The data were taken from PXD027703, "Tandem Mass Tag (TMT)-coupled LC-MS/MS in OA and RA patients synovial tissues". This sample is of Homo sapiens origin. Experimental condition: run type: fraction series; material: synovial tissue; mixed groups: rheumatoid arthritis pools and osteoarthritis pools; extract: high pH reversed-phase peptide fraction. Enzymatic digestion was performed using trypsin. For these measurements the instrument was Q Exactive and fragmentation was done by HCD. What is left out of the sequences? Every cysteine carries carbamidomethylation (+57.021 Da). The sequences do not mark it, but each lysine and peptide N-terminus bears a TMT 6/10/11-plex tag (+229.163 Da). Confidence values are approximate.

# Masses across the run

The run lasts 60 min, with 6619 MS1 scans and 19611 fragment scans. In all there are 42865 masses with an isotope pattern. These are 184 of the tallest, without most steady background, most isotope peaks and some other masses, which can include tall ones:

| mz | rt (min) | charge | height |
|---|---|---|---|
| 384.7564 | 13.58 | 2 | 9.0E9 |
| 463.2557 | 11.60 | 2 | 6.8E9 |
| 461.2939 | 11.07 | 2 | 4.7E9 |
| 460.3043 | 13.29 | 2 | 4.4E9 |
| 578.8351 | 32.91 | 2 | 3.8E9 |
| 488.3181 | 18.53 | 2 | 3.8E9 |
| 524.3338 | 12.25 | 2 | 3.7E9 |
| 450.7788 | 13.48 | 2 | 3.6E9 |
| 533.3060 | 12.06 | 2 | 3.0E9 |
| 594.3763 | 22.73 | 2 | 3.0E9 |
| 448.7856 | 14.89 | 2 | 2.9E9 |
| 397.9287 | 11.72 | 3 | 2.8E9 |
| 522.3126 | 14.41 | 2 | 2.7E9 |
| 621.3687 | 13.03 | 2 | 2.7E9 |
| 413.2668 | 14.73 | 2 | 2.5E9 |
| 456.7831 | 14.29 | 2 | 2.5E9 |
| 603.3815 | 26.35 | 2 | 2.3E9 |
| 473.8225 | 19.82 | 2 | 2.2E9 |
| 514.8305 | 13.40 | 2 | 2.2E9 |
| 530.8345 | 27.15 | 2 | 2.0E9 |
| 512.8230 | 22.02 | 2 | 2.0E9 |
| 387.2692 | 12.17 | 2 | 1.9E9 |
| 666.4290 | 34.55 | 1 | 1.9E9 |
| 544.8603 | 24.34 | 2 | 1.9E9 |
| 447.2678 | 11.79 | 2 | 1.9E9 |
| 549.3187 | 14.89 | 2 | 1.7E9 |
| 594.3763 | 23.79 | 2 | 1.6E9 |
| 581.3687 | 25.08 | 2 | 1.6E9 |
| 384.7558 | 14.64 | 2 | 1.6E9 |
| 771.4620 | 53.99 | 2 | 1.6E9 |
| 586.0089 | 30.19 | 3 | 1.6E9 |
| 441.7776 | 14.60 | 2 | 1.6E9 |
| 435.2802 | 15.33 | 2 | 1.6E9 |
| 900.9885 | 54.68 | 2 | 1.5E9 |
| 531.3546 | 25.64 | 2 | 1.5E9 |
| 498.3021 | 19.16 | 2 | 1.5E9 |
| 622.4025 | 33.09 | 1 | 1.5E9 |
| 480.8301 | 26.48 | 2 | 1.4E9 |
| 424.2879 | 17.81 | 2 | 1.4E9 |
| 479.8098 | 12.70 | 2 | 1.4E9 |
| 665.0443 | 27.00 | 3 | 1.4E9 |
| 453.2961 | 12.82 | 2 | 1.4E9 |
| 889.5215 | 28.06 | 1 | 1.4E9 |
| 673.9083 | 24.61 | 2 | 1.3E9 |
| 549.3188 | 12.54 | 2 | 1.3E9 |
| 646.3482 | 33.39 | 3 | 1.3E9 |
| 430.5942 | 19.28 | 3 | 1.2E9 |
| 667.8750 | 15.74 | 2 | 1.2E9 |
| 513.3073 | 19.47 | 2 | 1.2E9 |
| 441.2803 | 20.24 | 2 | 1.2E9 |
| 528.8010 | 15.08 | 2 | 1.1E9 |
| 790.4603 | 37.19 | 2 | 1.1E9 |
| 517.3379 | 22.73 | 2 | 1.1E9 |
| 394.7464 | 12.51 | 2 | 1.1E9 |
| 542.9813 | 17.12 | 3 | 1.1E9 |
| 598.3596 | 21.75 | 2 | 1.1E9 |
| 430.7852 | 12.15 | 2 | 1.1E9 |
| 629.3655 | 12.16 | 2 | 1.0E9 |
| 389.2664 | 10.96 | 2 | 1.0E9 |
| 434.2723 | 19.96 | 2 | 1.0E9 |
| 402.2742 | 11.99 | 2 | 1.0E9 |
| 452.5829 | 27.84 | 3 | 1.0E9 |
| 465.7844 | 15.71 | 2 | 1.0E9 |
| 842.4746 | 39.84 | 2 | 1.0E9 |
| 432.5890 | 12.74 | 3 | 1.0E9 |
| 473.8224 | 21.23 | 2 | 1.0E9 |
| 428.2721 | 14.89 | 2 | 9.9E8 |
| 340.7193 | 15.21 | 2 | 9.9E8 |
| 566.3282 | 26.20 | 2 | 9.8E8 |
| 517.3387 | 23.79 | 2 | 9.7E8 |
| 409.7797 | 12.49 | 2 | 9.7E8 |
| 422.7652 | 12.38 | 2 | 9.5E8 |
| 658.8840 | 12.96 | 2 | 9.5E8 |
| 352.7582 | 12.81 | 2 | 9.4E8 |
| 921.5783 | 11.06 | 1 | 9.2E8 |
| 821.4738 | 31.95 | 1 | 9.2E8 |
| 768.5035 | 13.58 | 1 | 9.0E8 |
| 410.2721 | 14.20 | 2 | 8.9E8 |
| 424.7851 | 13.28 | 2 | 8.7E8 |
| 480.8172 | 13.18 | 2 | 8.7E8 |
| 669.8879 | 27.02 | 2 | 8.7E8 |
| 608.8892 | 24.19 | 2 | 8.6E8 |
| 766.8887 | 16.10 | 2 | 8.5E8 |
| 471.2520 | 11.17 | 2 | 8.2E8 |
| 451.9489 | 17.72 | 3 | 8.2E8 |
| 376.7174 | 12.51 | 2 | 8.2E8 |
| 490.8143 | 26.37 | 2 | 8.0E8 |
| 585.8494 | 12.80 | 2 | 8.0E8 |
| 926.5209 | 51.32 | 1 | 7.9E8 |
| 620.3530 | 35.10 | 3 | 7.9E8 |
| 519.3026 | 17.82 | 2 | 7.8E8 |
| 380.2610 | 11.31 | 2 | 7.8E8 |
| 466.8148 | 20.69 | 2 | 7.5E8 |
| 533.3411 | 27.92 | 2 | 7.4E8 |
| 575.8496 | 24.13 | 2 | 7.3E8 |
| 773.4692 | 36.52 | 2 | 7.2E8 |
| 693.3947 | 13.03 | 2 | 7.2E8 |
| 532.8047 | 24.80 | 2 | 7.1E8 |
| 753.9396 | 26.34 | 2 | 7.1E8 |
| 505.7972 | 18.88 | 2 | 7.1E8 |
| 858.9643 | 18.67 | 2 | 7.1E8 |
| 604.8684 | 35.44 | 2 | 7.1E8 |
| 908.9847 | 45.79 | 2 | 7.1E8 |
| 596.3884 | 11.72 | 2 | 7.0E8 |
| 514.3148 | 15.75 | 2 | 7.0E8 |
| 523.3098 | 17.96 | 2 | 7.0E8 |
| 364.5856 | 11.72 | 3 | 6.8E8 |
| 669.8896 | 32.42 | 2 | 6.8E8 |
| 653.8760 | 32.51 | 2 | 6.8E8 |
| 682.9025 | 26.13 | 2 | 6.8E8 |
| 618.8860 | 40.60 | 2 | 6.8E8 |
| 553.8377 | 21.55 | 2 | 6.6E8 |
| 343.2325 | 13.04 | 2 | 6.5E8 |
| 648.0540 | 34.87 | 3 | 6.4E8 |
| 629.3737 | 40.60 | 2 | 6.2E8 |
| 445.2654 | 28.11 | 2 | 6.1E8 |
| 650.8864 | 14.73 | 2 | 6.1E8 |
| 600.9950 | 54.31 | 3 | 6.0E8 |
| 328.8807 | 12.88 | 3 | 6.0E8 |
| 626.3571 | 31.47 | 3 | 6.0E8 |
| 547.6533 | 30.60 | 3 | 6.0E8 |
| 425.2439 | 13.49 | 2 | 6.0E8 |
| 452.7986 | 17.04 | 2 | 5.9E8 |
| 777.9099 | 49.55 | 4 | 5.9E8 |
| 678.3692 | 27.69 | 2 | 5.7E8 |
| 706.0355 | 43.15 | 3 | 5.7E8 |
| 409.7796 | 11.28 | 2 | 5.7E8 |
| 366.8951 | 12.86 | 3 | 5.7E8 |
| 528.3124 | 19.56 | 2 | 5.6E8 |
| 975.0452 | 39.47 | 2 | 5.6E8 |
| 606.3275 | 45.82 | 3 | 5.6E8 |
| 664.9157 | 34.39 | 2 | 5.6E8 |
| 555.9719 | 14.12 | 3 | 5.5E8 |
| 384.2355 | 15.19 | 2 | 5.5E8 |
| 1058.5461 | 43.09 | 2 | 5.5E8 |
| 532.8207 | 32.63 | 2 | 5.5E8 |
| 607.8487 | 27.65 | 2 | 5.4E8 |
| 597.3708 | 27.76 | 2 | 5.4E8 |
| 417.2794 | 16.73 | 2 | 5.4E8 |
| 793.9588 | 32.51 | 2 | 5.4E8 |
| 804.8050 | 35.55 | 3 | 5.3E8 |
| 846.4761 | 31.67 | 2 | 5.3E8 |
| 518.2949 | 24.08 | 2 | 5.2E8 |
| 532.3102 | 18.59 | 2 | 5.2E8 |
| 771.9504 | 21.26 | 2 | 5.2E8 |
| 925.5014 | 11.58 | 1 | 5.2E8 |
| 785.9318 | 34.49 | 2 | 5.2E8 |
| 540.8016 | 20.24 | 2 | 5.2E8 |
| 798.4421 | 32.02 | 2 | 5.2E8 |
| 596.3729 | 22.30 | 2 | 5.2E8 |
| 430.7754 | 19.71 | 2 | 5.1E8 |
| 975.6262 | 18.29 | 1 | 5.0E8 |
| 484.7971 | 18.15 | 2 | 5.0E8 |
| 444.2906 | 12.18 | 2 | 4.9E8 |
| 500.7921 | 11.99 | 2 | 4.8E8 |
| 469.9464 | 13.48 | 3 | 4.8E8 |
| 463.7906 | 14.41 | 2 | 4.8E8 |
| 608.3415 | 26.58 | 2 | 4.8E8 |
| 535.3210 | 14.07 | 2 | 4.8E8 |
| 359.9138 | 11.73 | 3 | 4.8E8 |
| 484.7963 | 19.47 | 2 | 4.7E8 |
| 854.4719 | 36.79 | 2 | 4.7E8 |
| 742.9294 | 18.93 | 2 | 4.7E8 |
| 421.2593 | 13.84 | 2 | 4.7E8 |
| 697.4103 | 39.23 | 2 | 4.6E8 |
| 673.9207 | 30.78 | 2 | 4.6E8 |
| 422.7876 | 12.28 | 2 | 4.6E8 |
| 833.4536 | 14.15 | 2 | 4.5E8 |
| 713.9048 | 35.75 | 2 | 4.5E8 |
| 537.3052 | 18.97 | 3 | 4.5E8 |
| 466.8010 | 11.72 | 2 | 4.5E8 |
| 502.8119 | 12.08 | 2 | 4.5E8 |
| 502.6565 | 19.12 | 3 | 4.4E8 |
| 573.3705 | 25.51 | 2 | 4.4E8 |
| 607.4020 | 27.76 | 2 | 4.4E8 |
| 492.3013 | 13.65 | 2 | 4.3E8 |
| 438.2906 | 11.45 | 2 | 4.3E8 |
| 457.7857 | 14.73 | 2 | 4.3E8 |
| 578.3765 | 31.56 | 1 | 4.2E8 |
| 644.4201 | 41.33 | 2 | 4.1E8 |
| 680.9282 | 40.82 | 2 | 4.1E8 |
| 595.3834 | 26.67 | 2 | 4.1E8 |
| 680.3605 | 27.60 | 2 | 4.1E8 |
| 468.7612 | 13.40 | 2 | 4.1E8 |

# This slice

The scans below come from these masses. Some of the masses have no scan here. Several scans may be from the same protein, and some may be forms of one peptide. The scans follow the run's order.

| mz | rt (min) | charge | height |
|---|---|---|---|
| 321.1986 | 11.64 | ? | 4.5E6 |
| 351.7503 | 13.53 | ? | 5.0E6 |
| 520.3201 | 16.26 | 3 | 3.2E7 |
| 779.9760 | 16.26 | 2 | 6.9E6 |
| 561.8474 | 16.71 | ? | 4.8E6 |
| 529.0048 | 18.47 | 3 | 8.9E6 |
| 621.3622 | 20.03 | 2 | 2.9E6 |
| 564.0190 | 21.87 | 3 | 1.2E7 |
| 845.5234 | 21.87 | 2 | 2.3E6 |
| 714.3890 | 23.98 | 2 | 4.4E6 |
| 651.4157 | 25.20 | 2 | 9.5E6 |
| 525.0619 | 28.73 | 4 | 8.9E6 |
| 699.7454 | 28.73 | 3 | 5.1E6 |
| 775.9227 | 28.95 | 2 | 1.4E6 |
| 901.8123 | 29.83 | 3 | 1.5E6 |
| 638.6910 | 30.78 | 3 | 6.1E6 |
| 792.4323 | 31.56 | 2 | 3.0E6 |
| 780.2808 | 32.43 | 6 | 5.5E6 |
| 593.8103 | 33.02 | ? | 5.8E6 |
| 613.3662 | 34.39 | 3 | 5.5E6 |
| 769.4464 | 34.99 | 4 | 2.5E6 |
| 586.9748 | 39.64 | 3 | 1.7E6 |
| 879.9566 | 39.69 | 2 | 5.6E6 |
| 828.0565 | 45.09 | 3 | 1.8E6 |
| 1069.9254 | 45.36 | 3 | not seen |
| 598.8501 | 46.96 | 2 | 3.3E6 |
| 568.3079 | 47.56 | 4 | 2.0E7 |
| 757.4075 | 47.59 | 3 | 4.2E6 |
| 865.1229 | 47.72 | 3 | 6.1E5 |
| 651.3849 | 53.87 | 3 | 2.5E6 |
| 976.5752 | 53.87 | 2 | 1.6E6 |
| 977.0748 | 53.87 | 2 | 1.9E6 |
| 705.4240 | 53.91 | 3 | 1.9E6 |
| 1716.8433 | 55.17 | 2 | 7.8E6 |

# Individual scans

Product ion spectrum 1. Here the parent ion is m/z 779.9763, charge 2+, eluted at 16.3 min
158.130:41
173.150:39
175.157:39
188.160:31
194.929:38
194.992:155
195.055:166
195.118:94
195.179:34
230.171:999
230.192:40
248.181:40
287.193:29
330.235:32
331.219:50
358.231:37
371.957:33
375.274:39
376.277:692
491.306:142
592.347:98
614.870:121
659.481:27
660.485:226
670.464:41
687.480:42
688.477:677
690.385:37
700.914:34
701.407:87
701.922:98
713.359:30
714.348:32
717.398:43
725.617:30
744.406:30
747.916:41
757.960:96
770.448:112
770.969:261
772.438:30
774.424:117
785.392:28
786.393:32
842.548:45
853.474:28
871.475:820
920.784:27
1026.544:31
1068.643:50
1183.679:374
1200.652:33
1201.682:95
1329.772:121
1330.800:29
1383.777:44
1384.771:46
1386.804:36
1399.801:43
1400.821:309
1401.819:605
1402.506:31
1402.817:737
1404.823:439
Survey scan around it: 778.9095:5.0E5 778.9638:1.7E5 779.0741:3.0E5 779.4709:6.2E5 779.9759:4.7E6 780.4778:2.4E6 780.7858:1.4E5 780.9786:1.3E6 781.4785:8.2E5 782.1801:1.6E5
Sequences that fit:
1) TKPGPEDK 99%
Protein: Folate receptor beta (FOLR2, P14207)
Peaks accounted for: 376.277 -> y1, 491.306 -> y2, 717.398 -> y4, 774.424 -> y5, 871.475 -> y6, 614.870 -> y7²⁺, 331.219 -> b1, 688.477 -> b2, 842.548 -> b4, 1068.643 -> b6, 1183.679 -> b7, 592.347 -> b7²⁺, 853.474 -> y6-H2O, 670.464 -> b2-H2O, 660.485 -> a2, 770.969 -> precursor-H2O²⁺, 230.171 -> tag ion

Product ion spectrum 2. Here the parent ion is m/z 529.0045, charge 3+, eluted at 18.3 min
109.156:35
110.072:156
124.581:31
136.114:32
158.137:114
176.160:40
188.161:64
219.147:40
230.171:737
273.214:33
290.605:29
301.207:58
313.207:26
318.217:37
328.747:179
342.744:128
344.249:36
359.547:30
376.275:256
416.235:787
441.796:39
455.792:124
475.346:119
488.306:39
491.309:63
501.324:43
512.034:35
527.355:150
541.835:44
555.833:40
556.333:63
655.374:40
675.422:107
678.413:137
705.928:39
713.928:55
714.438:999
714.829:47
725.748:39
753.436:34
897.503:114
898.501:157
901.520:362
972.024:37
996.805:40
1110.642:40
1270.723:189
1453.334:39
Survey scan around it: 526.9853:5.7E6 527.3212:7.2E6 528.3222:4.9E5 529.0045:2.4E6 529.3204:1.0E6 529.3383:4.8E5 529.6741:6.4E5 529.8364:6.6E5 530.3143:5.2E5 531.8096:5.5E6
Sequences that fit:
1) PKPEAEVK 98%
Protein: Titin (TTN, Q8WZ42)
Peaks accounted for: 376.275 -> y1, 475.346 -> y2, 675.422 -> y4, 901.520 -> y6, 342.744 -> b2²⁺, 455.792 -> b4²⁺, 491.309 -> b5²⁺, 1110.642 -> b6, 555.833 -> b6²⁺, 230.171 -> tag ion

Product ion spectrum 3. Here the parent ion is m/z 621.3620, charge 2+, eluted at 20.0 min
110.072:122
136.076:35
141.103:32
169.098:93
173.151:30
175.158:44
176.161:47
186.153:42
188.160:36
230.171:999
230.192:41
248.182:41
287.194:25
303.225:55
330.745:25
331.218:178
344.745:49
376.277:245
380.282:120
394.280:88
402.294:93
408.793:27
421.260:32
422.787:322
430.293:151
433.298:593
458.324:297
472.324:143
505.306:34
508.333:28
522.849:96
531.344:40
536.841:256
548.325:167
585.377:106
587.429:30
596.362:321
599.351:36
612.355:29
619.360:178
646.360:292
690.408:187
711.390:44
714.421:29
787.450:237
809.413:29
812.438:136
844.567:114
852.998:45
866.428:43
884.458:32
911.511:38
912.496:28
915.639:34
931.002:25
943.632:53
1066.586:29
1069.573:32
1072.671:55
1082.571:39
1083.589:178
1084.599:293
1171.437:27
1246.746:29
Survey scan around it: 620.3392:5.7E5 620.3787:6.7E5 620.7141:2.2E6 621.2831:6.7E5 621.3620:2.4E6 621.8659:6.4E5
Sequences that fit:
1) TVTDYGK 99%
Protein: Apolipoprotein A-II (APOA2, P02652)
Peaks accounted for: 376.277 -> y1, 433.298 -> y2, 596.362 -> y3, 711.390 -> y4, 812.438 -> y5, 911.511 -> y6, 331.218 -> b1, 430.293 -> b2, 531.344 -> b3, 646.360 -> b4, 303.225 -> a1, 402.294 -> a2, 612.355 -> precursor-H2O²⁺, 136.076 -> imm. Y, 230.171 -> tag ion

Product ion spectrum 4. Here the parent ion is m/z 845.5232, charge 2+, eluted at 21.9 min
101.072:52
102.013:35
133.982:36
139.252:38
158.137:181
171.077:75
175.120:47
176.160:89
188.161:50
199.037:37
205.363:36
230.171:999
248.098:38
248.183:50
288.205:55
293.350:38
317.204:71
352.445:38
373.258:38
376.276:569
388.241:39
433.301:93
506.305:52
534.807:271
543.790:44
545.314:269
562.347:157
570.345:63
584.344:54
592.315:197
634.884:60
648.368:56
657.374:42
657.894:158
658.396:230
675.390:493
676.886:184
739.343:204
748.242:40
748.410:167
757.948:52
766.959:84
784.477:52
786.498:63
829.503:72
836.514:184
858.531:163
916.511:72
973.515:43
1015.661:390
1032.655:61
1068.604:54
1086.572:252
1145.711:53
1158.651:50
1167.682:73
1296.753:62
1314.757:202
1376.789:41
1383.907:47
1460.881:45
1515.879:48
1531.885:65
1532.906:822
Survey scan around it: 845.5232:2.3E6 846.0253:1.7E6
Sequences that fit:
1) SVEIKPSDK 95%
Protein: Titin (TTN, Q8WZ42)
Peaks accounted for: 376.276 -> y1, 675.390 -> y4, 1032.655 -> y5, 1145.711 -> y6, 317.204 -> b1, 545.314 -> b3, 658.396 -> b4, 1015.661 -> b5, 1314.757 -> b8, 657.894 -> b8²⁺, 657.374 -> y4-H2O, 1296.753 -> b8-H2O, 836.514 -> precursor-H2O²⁺, 230.171 -> tag ion

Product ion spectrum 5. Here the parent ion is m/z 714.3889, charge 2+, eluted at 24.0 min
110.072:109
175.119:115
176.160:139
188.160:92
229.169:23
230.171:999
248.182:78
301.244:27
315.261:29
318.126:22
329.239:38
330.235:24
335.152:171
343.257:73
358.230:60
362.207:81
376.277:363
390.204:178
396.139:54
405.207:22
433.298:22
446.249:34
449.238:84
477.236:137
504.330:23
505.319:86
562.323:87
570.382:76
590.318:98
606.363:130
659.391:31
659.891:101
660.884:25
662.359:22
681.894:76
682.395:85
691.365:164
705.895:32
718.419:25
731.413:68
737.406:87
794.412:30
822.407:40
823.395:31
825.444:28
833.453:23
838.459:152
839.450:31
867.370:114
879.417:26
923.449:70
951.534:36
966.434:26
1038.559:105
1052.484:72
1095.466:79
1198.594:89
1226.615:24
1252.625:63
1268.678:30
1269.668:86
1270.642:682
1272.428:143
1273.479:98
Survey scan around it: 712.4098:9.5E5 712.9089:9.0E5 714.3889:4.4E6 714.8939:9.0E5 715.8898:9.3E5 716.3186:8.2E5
Sequences that fit:
1) CSITMTEK 99%
Protein: Titin (TTN, Q8WZ42)
Peaks accounted for: 376.277 -> y1, 505.319 -> y2, 606.363 -> y3, 737.406 -> y4, 838.459 -> y5, 951.534 -> y6, 1038.559 -> y7, 390.204 -> b1, 477.236 -> b2, 590.318 -> b3, 691.365 -> b4, 822.407 -> b5, 923.449 -> b6, 1052.484 -> b7, 362.207 -> a1, 449.238 -> a2, 562.323 -> a3, 794.412 -> a5, 230.171 -> tag ion

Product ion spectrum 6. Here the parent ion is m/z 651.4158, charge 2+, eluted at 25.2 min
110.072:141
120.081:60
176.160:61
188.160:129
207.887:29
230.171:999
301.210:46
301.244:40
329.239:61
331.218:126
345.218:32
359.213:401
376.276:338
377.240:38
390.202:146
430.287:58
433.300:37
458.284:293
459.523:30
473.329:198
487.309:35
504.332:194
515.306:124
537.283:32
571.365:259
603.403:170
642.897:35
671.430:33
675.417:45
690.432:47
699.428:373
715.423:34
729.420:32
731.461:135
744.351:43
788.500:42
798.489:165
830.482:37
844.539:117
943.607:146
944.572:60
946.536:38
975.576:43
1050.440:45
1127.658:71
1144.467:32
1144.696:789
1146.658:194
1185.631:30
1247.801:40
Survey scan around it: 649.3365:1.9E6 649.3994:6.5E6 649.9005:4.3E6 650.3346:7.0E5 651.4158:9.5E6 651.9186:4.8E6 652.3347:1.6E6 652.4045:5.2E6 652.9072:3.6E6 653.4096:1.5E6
Sequences that fit:
1) EVIQVQK 99%
Protein: Titin (TTN, Q8WZ42)
Peaks accounted for: 376.276 -> y1, 504.332 -> y2, 603.403 -> y3, 731.461 -> y4, 844.539 -> y5, 943.607 -> y6, 359.213 -> b1, 458.284 -> b2, 571.365 -> b3, 699.428 -> b4, 798.489 -> b5, 487.309 -> y2-NH3, 331.218 -> a1, 430.287 -> a2, 671.430 -> a4, 642.897 -> precursor-NH3²⁺, 230.171 -> tag ion

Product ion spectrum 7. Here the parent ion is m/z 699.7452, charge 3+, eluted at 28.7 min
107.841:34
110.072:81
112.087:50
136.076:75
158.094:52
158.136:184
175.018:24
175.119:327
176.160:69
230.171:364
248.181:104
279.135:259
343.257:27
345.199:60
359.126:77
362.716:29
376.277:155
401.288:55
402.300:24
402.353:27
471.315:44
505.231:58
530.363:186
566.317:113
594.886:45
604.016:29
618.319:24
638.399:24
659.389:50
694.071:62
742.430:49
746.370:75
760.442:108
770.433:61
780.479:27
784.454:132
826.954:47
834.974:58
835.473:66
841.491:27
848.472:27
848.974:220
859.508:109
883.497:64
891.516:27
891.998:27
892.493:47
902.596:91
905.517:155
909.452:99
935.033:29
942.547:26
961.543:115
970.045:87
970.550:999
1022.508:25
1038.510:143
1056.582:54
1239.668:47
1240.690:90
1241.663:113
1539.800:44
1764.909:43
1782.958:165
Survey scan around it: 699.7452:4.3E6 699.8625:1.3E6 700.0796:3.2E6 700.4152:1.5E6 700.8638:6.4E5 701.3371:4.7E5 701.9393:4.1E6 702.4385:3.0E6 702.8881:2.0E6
Sequences that fit:
1) KKDESYEELLR 99%
Protein: Titin (TTN, Q8WZ42)
Peaks accounted for: 175.119 -> y1, 401.288 -> y3, 1038.510 -> y8, 530.363 -> b3²⁺, 594.886 -> b4²⁺, 638.399 -> b5²⁺, 784.454 -> b7²⁺, 848.974 -> b8²⁺, 905.517 -> b9²⁺, 158.094 -> y1-NH3, 694.071 -> precursor-NH3³⁺, 112.087 -> imm. R-NH3, 136.076 -> imm. Y, 230.171 -> tag ion

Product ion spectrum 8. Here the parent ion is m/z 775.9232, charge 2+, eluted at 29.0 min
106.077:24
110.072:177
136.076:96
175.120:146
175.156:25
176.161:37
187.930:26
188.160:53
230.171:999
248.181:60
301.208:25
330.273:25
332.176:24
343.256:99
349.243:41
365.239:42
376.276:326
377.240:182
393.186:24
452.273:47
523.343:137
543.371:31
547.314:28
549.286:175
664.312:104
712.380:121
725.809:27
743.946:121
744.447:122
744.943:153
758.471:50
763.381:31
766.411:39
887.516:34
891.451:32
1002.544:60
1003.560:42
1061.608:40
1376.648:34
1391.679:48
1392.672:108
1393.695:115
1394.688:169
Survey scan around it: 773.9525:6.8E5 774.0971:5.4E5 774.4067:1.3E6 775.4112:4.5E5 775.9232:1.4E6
Sequences that fit:
1) FGN[+0.9840]DVQHFK 98%
Protein: Growth factor receptor-bound protein 2 (GRB2, P62993)
Peaks accounted for: 376.276 -> y1, 523.343 -> y2, 887.516 -> y5, 1002.544 -> y6, 377.240 -> b1, 549.286 -> b3, 664.312 -> b4, 763.381 -> b5, 891.451 -> b6, 349.243 -> a1, 110.072 -> imm. H, 230.171 -> tag ion

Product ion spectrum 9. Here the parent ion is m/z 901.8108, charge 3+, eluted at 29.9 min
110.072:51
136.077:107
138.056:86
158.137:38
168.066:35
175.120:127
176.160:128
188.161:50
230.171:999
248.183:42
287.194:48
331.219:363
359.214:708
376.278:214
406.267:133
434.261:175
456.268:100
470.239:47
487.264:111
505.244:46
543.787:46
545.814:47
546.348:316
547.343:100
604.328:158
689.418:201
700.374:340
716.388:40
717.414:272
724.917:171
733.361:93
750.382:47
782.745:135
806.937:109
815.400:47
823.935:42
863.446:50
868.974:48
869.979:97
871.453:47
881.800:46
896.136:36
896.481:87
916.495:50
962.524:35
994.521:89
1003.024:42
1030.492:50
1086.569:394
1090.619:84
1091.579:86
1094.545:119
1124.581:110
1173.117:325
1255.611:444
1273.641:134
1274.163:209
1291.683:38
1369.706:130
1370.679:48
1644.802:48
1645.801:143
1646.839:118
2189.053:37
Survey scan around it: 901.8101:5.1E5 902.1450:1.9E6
Sequences that fit:
1) EPPYFVEKPQSQDVNPNTR 99%
Protein: Titin (TTN, Q8WZ42)
Peaks accounted for: 175.120 -> y1, 487.264 -> y4, 700.374 -> y6, 815.400 -> y7, 1030.492 -> y9, 1255.611 -> y11, 806.937 -> y12²⁺, 871.453 -> y13²⁺, 994.521 -> y15²⁺, 1124.581 -> y17²⁺, 1173.117 -> y18²⁺, 359.214 -> b1, 456.268 -> b2, 716.388 -> b4, 863.446 -> b5, 962.524 -> b6, 1091.579 -> b7, 724.917 -> b8²⁺, 470.239 -> y4-NH3, 331.219 -> a1, 896.136 -> precursor-NH3³⁺, 505.244 -> internal PPYF, 733.361 -> internal PPYFVE, 136.077 -> imm. Y, 230.171 -> tag ion

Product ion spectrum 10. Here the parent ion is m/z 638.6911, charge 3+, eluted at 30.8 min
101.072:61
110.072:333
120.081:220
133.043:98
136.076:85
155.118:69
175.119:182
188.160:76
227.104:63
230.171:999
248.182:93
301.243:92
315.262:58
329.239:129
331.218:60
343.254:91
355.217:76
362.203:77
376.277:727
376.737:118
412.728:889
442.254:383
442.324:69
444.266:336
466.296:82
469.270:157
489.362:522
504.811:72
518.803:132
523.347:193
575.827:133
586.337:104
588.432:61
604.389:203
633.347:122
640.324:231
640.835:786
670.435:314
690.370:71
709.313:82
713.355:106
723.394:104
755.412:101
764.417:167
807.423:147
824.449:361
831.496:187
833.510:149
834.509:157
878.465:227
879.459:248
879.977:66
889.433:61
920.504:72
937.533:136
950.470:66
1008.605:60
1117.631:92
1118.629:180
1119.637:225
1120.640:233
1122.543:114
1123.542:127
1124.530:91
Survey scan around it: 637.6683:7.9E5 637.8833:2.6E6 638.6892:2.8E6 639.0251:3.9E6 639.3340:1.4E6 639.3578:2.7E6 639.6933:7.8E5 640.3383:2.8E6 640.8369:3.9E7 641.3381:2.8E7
Sequences that fit:
1) PRPEDIVNCDLK 99%
Protein: Alpha-parvin (PARVA, Q9NVD7)
Peaks accounted for: 376.277 -> y1, 489.362 -> y2, 604.389 -> y3, 764.417 -> y4, 878.465 -> y5, 355.217 -> b4²⁺, 824.449 -> b5, 412.728 -> b5²⁺, 937.533 -> b6, 469.270 -> b6²⁺, 518.803 -> b7²⁺, 575.827 -> b8²⁺, 713.355 -> b10²⁺, 466.296 -> b2-NH3, 807.423 -> b5-NH3, 920.504 -> b6-NH3, 133.043 -> imm. C(cam), 230.171 -> tag ion

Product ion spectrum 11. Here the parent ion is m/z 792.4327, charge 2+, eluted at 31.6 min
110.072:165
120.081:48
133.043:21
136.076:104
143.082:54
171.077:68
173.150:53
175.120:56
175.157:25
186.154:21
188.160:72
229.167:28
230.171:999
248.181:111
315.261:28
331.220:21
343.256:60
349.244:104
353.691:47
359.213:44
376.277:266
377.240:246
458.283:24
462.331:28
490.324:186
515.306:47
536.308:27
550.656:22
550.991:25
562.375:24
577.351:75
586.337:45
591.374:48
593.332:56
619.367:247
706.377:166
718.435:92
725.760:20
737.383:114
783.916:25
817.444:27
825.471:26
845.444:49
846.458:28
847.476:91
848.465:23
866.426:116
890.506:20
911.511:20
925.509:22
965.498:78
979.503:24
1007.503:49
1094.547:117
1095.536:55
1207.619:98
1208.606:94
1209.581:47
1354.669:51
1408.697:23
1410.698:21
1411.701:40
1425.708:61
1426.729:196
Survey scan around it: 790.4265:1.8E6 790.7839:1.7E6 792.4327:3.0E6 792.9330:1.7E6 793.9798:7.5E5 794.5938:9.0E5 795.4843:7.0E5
Sequences that fit:
1) FIEVECSNK 99%
Protein: Cytosolic non-specific dipeptidase (CNDP2, Q96KP4)
Peaks accounted for: 376.277 -> y1, 577.351 -> y3, 737.383 -> y4, 866.426 -> y5, 965.498 -> y6, 1207.619 -> y8, 377.240 -> b1, 490.324 -> b2, 619.367 -> b3, 718.435 -> b4, 847.476 -> b5, 1007.503 -> b6, 1094.547 -> b7, 349.244 -> a1, 462.331 -> a2, 591.374 -> a3, 783.916 -> precursor-NH3²⁺, 120.081 -> imm. F, 133.043 -> imm. C(cam), 230.171 -> tag ion

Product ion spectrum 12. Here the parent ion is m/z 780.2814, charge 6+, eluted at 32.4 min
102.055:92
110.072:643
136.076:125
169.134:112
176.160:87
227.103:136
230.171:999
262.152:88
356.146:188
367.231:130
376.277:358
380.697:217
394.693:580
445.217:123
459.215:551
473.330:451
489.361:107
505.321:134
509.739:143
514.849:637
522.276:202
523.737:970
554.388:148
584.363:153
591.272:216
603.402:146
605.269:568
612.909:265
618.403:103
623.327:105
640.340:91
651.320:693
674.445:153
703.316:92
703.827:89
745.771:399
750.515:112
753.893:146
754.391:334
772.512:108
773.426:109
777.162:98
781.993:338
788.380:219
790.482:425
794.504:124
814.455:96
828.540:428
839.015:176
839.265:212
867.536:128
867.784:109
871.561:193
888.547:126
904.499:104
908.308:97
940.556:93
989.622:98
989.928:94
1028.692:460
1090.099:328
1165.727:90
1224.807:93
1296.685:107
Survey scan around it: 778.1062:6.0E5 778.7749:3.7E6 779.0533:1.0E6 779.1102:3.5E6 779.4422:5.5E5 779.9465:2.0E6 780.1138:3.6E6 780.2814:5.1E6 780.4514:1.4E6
Sequences that fit:
1) YEEHEEYITEPEKPIPVKPVPEEPVPTKPK with an M+2 precursor 90%
Protein: Titin (TTN, Q8WZ42)
Peaks accounted for: 376.277 -> y1, 473.330 -> y2, 1028.692 -> y5, 514.849 -> y5²⁺, 1224.807 -> y7, 612.909 -> y7²⁺, 790.482 -> y10²⁺, 888.547 -> y12²⁺, 777.162 -> y15³⁺, 522.276 -> b2, 651.320 -> b3, 788.380 -> b4, 394.693 -> b4²⁺, 459.215 -> b5²⁺, 523.737 -> b6²⁺, 605.269 -> b7²⁺, 623.327 -> a3, 227.103 -> internal EP, 356.146 -> internal EPE, 554.388 -> internal PVK, 584.363 -> internal PEK, 750.515 -> internal PVKPV, 794.504 -> internal PEKPI, 102.055 -> imm. E, 110.072 -> imm. H, 136.076 -> imm. Y, 230.171 -> tag ion

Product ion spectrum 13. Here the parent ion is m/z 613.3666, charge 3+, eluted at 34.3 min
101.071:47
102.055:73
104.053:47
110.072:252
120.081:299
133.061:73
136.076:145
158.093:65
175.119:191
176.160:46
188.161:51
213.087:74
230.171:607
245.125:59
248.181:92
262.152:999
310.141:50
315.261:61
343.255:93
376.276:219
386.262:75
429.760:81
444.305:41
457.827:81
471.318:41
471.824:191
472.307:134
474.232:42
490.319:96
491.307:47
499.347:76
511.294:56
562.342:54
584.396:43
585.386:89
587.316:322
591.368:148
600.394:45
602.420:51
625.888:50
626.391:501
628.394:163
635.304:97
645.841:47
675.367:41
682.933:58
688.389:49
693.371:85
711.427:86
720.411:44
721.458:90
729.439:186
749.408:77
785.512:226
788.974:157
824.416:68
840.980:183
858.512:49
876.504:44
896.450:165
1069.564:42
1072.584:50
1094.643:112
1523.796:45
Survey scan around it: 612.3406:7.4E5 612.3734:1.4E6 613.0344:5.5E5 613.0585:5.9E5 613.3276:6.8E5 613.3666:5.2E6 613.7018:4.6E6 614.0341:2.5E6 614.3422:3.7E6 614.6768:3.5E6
Sequences that fit:
1) LELKPPDIPDSR 99%
Protein: Titin (TTN, Q8WZ42)
Peaks accounted for: 175.119 -> y1, 262.152 -> y2, 474.232 -> y4, 587.316 -> y5, 896.450 -> y8, 343.255 -> b1, 585.386 -> b3, 471.824 -> b4²⁺, 626.391 -> b7²⁺, 682.933 -> b8²⁺, 788.974 -> b10²⁺, 158.093 -> y1-NH3, 245.125 -> y2-NH3, 315.261 -> a1, 444.305 -> a2, 310.141 -> internal PPD, 600.394 -> internal ELK, 635.304 -> internal PPDIPD, 102.055 -> imm. E, 230.171 -> tag ion
Probable second peptide in the scan: GVLETFSGTETNK [z=3] - 376.276 -> y1, 386.262 -> b2, 490.319 -> y2, 499.347 -> b3, 591.368 -> y3, 720.411 -> y4, 729.439 -> b5, 876.504 -> b6

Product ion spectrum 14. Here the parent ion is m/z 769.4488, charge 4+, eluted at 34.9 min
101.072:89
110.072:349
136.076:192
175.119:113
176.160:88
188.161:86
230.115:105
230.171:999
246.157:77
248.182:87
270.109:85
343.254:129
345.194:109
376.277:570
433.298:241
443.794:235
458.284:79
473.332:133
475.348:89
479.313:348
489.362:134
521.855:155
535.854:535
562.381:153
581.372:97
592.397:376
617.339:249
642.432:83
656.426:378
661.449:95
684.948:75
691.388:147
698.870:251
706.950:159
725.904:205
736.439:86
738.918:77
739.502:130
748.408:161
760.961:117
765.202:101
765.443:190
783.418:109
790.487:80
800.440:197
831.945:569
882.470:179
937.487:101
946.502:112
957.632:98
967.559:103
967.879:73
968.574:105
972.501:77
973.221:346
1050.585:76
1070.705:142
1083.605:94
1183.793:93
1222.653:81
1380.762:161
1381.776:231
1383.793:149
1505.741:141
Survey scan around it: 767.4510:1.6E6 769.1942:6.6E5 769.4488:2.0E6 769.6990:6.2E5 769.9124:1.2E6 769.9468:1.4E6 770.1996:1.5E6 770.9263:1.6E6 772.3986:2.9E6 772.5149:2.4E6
Sequences that fit:
1) LKGEALLQTPDCEIKEEGK 99%
Protein: Titin (TTN, Q8WZ42)
Peaks accounted for: 376.277 -> y1, 433.298 -> y2, 691.388 -> y4, 581.372 -> y6²⁺, 725.904 -> y8²⁺, 783.418 -> y9²⁺, 831.945 -> y10²⁺, 882.470 -> y11²⁺, 946.502 -> y12²⁺, 343.254 -> b1, 443.794 -> b4²⁺, 479.313 -> b5²⁺, 1070.705 -> b6, 535.854 -> b6²⁺, 1183.793 -> b7, 592.397 -> b7²⁺, 656.426 -> b8²⁺, 706.950 -> b9²⁺, 937.487 -> y12-H2O²⁺, 1050.585 -> y14-H2O²⁺, 765.202 -> precursor-NH3⁴⁺, 230.115 -> internal QT, 972.501 -> internal PDCEIK, 101.072 -> imm. Q, 230.171 -> tag ion

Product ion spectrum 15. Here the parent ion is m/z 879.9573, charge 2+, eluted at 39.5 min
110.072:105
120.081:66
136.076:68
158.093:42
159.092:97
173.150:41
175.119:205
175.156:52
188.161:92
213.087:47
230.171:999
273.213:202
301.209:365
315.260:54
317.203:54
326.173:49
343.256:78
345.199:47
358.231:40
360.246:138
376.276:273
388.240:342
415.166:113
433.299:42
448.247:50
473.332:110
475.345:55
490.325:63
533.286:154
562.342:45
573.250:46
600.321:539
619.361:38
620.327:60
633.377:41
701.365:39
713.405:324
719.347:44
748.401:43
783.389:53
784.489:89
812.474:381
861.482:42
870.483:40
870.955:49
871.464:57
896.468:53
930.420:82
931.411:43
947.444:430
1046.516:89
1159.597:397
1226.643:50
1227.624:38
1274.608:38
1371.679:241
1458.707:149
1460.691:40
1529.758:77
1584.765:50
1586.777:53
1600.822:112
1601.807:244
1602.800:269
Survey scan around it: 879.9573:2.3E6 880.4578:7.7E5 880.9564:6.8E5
Sequences that fit:
1) ASPDLVPMGEWTAR 99%
Protein: AP-2 complex subunit alpha-1 (AP2A1, O95782)
Peaks accounted for: 175.119 -> y1, 533.286 -> y4, 719.347 -> y6, 947.444 -> y8, 1046.516 -> y9, 1159.597 -> y10, 1371.679 -> y12, 1458.707 -> y13, 301.209 -> b1, 388.240 -> b2, 600.321 -> b4, 713.405 -> b5, 812.474 -> b6, 1226.643 -> b10, 158.093 -> y1-NH3, 930.420 -> y8-NH3, 273.213 -> a1, 360.246 -> a2, 870.955 -> precursor-H2O²⁺, 213.087 -> internal PD, 326.173 -> internal PDL, 415.166 -> internal PMGE, 159.092 -> imm. W, 230.171 -> tag ion, 871.464 -> precursor-H2O²⁺ M+1

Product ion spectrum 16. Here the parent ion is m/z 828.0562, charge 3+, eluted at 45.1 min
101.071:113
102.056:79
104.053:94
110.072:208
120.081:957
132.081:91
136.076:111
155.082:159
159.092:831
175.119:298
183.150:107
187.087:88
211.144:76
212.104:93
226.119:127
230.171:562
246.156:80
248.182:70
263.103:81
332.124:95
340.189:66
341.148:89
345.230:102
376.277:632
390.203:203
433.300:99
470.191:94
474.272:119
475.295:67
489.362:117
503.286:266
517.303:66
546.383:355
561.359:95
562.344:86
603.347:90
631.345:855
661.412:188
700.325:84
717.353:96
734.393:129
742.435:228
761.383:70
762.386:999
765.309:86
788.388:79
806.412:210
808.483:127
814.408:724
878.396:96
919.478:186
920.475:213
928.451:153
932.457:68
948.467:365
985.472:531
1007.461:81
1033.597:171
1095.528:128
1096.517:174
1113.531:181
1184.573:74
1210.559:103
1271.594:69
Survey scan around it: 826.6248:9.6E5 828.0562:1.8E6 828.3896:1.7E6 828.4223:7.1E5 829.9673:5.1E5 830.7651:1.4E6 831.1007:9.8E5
Sequences that fit:
1) CIQMWFDSAQGNPNEEVAR with an M+1 precursor 99%
Protein: Folate receptor beta (FOLR2, P14207)
Peaks accounted for: 175.119 -> y1, 246.156 -> y2, 345.230 -> y3, 474.272 -> y4, 717.353 -> y6, 814.408 -> y7, 928.451 -> y8, 985.472 -> y9, 1113.531 -> y10, 1184.573 -> y11, 1271.594 -> y12, 390.203 -> b1, 503.286 -> b2, 631.345 -> b3, 762.386 -> b4, 948.467 -> b5, 1095.528 -> b6, 1210.559 -> b7, 700.325 -> y6-NH3, 475.295 -> a2, 603.347 -> a3, 734.393 -> a4, 920.475 -> a5, 212.104 -> internal NP, 263.103 -> internal FD, 341.148 -> internal PNE, 470.191 -> internal PNEE, 101.071 -> imm. Q, 102.056 -> imm. E, 104.053 -> imm. M, 120.081 -> imm. F, 159.092 -> imm. W, 230.171 -> tag ion

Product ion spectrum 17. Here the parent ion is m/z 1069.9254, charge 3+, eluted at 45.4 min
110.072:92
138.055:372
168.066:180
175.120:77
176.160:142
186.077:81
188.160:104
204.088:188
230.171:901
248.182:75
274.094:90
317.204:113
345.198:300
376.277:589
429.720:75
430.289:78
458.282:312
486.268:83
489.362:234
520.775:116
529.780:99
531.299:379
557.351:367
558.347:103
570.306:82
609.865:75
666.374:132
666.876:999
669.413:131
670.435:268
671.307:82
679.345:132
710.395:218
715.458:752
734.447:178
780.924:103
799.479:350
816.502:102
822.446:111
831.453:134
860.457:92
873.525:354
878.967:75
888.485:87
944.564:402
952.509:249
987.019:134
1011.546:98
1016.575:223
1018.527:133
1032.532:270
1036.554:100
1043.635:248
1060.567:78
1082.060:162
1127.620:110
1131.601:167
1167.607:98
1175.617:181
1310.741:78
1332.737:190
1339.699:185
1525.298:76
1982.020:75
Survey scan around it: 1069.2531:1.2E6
Sequences that fit:
1) SVDVTEKDPMTLECVVAGTPELK with an M+2 precursor 99%
Protein: Titin (TTN, Q8WZ42)
Peaks accounted for: 376.277 -> y1, 489.362 -> y2, 715.458 -> y4, 816.502 -> y5, 873.525 -> y6, 944.564 -> y7, 1043.635 -> y8, 317.204 -> b1, 531.299 -> b3, 860.457 -> b6, 1332.737 -> b8, 666.876 -> b8²⁺, 780.924 -> b10²⁺, 831.453 -> b11²⁺, 952.509 -> b13²⁺, 1032.532 -> b14²⁺, 1082.060 -> b15²⁺, 1131.601 -> b16²⁺, 799.479 -> y5-NH3, 822.446 -> b11-H2O²⁺, 230.171 -> tag ion

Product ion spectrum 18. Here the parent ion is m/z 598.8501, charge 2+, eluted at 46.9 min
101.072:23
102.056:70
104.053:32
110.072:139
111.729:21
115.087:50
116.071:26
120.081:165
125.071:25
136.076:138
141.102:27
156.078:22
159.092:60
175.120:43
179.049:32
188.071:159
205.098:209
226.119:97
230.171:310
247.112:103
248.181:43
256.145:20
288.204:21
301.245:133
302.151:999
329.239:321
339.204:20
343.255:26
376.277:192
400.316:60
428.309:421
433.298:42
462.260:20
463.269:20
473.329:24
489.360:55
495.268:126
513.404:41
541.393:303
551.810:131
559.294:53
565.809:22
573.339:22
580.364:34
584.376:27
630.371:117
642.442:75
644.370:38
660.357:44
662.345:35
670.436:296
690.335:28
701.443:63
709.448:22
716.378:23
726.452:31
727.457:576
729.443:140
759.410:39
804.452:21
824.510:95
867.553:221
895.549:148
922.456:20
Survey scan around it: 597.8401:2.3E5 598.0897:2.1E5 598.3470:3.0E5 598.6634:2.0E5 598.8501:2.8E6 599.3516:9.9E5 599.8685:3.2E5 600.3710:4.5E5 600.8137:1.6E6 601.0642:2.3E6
Sequences that fit:
1) VVLEGPAPW 99%
Protein: PDZ and LIM domain protein 7 (PDLIM7, Q9NR12)
Peaks accounted for: 205.098 -> y1, 302.151 -> y2, 329.239 -> b1, 428.309 -> b2, 541.393 -> b3, 670.436 -> b4, 727.457 -> b5, 824.510 -> b6, 895.549 -> b7, 709.448 -> b5-H2O, 301.245 -> a1, 400.316 -> a2, 642.442 -> a4, 867.553 -> a7, 226.119 -> internal GPA, 102.056 -> imm. E, 159.092 -> imm. W, 230.171 -> tag ion

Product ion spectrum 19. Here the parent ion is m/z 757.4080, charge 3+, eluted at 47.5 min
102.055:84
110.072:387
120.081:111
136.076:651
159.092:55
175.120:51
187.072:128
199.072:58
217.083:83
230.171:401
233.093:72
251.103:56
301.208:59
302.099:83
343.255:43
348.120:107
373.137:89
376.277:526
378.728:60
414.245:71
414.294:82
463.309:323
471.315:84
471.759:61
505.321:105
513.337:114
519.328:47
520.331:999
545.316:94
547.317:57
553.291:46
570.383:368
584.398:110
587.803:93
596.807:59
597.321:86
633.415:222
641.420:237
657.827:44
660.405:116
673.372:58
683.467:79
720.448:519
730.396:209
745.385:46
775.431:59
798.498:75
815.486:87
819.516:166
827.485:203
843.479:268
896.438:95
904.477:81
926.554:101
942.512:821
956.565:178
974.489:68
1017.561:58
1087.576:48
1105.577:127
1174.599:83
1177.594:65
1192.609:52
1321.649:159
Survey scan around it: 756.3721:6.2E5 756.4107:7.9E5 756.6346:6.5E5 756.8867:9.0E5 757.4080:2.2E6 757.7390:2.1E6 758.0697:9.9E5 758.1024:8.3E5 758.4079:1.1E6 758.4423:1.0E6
Sequences that fit:
1) TVDAGGLIHCIEDFHK 99%
Protein: Lipoma-preferred partner (LPP, Q93052)
Peaks accounted for: 376.277 -> y1, 513.337 -> y2, 660.405 -> y3, 775.431 -> y4, 904.477 -> y5, 1017.561 -> y6, 1177.594 -> y7, 657.827 -> y8²⁺, 545.316 -> b3, 673.372 -> b5, 730.396 -> b6, 843.479 -> b7, 956.565 -> b8, 547.317 -> b9²⁺, 815.486 -> a7, 102.055 -> imm. E, 110.072 -> imm. H, 120.081 -> imm. F, 230.171 -> tag ion

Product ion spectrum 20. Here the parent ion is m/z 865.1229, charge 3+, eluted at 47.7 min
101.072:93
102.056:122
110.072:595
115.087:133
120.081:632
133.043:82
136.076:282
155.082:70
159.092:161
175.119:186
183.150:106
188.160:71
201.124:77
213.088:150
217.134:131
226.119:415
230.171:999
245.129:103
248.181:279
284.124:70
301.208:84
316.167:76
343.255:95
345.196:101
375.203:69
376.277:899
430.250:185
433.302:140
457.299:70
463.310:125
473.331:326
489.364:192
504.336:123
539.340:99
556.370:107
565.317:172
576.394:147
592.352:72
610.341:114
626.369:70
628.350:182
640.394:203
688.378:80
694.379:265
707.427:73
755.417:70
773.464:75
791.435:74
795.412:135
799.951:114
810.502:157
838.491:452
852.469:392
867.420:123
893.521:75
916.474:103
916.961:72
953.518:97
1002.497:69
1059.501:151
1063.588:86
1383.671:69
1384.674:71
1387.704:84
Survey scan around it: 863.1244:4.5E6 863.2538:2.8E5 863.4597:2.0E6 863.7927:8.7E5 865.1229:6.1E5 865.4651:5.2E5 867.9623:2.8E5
Sequences that fit:
1) AEPTPLPQFPFADTPDTYK 90%
Protein: Titin (TTN, Q8WZ42)
Peaks accounted for: 376.277 -> y1, 539.340 -> y2, 640.394 -> y3, 755.417 -> y4, 852.469 -> y5, 953.518 -> y6, 301.208 -> b1, 430.250 -> b2, 628.350 -> b4, 838.491 -> b6, 1063.588 -> b8, 610.341 -> b4-H2O, 316.167 -> internal PFA, 101.072 -> imm. Q, 102.056 -> imm. E, 120.081 -> imm. F, 136.076 -> imm. Y, 230.171 -> tag ion

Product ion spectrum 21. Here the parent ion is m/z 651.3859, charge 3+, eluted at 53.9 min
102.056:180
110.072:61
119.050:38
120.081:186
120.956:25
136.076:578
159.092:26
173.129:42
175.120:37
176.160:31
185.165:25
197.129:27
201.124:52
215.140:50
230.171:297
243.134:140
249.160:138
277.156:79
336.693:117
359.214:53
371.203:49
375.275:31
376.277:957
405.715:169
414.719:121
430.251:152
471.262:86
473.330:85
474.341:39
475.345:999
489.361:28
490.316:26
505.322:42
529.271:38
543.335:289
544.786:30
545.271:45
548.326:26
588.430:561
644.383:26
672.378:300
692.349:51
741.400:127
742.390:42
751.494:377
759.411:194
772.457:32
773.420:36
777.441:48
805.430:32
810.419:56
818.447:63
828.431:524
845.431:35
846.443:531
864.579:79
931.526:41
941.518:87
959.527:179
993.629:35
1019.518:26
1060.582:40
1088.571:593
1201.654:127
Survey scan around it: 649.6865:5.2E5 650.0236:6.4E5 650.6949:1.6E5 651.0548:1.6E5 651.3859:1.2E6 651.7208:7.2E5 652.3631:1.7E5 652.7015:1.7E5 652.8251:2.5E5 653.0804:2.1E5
Sequences that fit:
1) EALESSLELYLVK 99%
Protein: Titin (TTN, Q8WZ42)
Peaks accounted for: 376.277 -> y1, 475.345 -> y2, 588.430 -> y3, 751.494 -> y4, 864.579 -> y5, 993.629 -> y6, 359.214 -> b1, 430.251 -> b2, 543.335 -> b3, 672.378 -> b4, 759.411 -> b5, 846.443 -> b6, 959.527 -> b7, 1088.571 -> b8, 1201.654 -> b9, 741.400 -> b5-H2O, 828.431 -> b6-H2O, 941.518 -> b7-H2O, 644.383 -> a4, 818.447 -> a6, 931.526 -> a7, 1060.582 -> a8, 173.129 -> internal SL-CO, 201.124 -> internal SL, 215.140 -> internal LE-CO, 243.134 -> internal LE, 249.160 -> internal LY-CO, 277.156 -> internal LY, 102.056 -> imm. E, 136.076 -> imm. Y, 230.171 -> tag ion

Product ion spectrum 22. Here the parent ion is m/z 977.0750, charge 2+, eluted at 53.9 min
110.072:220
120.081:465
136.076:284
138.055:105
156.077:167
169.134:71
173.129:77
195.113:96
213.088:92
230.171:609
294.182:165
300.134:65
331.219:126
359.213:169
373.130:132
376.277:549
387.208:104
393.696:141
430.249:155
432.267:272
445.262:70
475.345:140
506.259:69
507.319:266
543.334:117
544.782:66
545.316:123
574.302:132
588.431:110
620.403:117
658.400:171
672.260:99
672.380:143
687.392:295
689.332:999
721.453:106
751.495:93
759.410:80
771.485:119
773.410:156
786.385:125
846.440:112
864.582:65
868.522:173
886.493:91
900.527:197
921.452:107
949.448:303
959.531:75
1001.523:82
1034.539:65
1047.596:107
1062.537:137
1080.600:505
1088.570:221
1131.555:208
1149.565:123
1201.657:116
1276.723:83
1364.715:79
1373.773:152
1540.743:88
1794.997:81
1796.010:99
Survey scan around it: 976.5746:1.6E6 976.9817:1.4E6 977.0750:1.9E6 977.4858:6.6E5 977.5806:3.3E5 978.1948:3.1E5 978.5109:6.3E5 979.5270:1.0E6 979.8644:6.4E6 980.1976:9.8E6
Sequences that fit:
1) EALESSLELYLVK with an M+1 precursor 99%
Protein: Titin (TTN, Q8WZ42)
Peaks accounted for: 376.277 -> y1, 475.345 -> y2, 588.431 -> y3, 751.495 -> y4, 864.582 -> y5, 359.213 -> b1, 430.249 -> b2, 543.334 -> b3, 672.380 -> b4, 759.410 -> b5, 846.440 -> b6, 959.531 -> b7, 1088.570 -> b8, 1201.657 -> b9, 1364.715 -> b10, 331.219 -> a1, 136.076 -> imm. Y, 230.171 -> tag ion

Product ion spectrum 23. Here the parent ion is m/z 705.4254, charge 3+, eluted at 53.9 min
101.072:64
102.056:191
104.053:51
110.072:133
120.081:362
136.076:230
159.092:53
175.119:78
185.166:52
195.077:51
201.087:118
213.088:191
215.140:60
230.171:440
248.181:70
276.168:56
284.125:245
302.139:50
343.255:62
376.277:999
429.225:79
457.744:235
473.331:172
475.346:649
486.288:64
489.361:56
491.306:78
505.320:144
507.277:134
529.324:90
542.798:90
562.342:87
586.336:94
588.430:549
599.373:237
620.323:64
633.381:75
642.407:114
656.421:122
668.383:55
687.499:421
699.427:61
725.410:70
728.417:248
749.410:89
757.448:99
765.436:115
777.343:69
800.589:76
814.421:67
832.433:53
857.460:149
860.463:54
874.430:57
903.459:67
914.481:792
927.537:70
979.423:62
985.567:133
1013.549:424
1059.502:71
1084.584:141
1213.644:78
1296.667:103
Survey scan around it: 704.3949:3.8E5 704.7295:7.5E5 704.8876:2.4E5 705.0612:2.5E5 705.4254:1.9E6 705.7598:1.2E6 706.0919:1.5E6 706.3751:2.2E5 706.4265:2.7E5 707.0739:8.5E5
Sequences that fit:
1) AQGLEEGVAETLVLVK 99%
Protein: Inactive tyrosine-protein kinase 7 (PTK7, Q13308)
Peaks accounted for: 376.277 -> y1, 475.346 -> y2, 588.430 -> y3, 687.499 -> y4, 800.589 -> y5, 486.288 -> b3, 599.373 -> b4, 728.417 -> b5, 857.460 -> b6, 914.481 -> b7, 1013.549 -> b8, 1084.584 -> b9, 1296.667 -> b11-H2O, 201.087 -> internal AE, 215.140 -> internal TL, 101.072 -> imm. Q, 102.056 -> imm. E, 230.171 -> tag ion

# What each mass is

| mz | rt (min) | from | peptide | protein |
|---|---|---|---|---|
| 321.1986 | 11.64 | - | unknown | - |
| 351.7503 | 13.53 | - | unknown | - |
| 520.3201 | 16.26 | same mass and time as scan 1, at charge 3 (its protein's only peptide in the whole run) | TKPGPEDK | FOLR2 (rests on one peptide) |
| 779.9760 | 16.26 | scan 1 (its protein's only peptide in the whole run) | TKPGPEDK | FOLR2 (rests on one peptide) |
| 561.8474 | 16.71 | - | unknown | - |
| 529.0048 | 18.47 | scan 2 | PKPEAEVK | TTN |
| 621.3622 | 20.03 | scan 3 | TVTDYGK | APOA2 |
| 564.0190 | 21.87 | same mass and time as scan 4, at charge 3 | SVEIKPSDK | TTN |
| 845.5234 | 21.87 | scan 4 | SVEIKPSDK | TTN |
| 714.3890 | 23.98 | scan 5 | CSITMTEK | TTN |
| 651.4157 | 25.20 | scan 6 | EVIQVQK | TTN |
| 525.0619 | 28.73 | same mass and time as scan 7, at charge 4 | KKDESYEELLR | TTN |
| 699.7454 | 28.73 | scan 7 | KKDESYEELLR | TTN |
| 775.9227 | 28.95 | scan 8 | FGN[+0.9840]DVQHFK | GRB2 |
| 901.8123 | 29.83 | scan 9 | EPPYFVEKPQSQDVNPNTR | TTN |
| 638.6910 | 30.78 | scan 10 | PRPEDIVNCDLK | PARVA |
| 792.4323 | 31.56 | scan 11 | FIEVECSNK | CNDP2 |
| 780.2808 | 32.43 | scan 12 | YEEHEEYITEPEKPIPVKPVPEEPVPTKPK with an M+2 precursor | TTN |
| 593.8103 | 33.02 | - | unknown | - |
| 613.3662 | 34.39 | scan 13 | LELKPPDIPDSR | TTN |
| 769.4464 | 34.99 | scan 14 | LKGEALLQTPDCEIKEEGK | TTN |
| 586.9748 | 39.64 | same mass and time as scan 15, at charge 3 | ASPDLVPMGEWTAR | AP2A1 |
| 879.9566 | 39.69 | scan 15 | ASPDLVPMGEWTAR | AP2A1 |
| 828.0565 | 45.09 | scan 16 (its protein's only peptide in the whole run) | CIQMWFDSAQGNPNEEVAR with an M+1 precursor | FOLR2 (rests on one peptide) |
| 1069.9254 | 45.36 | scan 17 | SVDVTEKDPMTLECVVAGTPELK with an M+2 precursor | TTN |
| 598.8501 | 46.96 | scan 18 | VVLEGPAPW | PDLIM7 |
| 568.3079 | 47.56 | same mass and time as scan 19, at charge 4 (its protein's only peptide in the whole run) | TVDAGGLIHCIEDFHK | LPP (rests on one peptide) |
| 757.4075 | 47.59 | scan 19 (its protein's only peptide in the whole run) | TVDAGGLIHCIEDFHK | LPP (rests on one peptide) |
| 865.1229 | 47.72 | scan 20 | AEPTPLPQFPFADTPDTYK | TTN |
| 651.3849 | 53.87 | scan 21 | EALESSLELYLVK | TTN |
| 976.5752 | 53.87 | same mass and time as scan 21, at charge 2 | EALESSLELYLVK | TTN |
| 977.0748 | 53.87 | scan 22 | EALESSLELYLVK with an M+1 precursor | TTN |
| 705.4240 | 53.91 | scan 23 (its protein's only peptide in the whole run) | AQGLEEGVAETLVLVK | PTK7 (rests on one peptide) |
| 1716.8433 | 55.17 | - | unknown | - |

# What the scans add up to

- Scans 1 and 16: 2 peptides of Folate receptor beta (FOLR2, P14207). These scans cover residues 39-46 and 203-221 of its 255 residues.
- Scans 2, 4, 5, 6, 7, 9, 12, 13, 14, 17, 20, 21 and 22: 12 peptides of Titin (TTN, Q8WZ42). These scans cover residues 873-891, 2022-2032, 2831-2839, 5184-5196, 5693-5711, 6076-6098, 7900-7907, 9857-9868, 10075-10081, 10706-10735, 11950-11957 and 13068-13086 of its 34350 residues.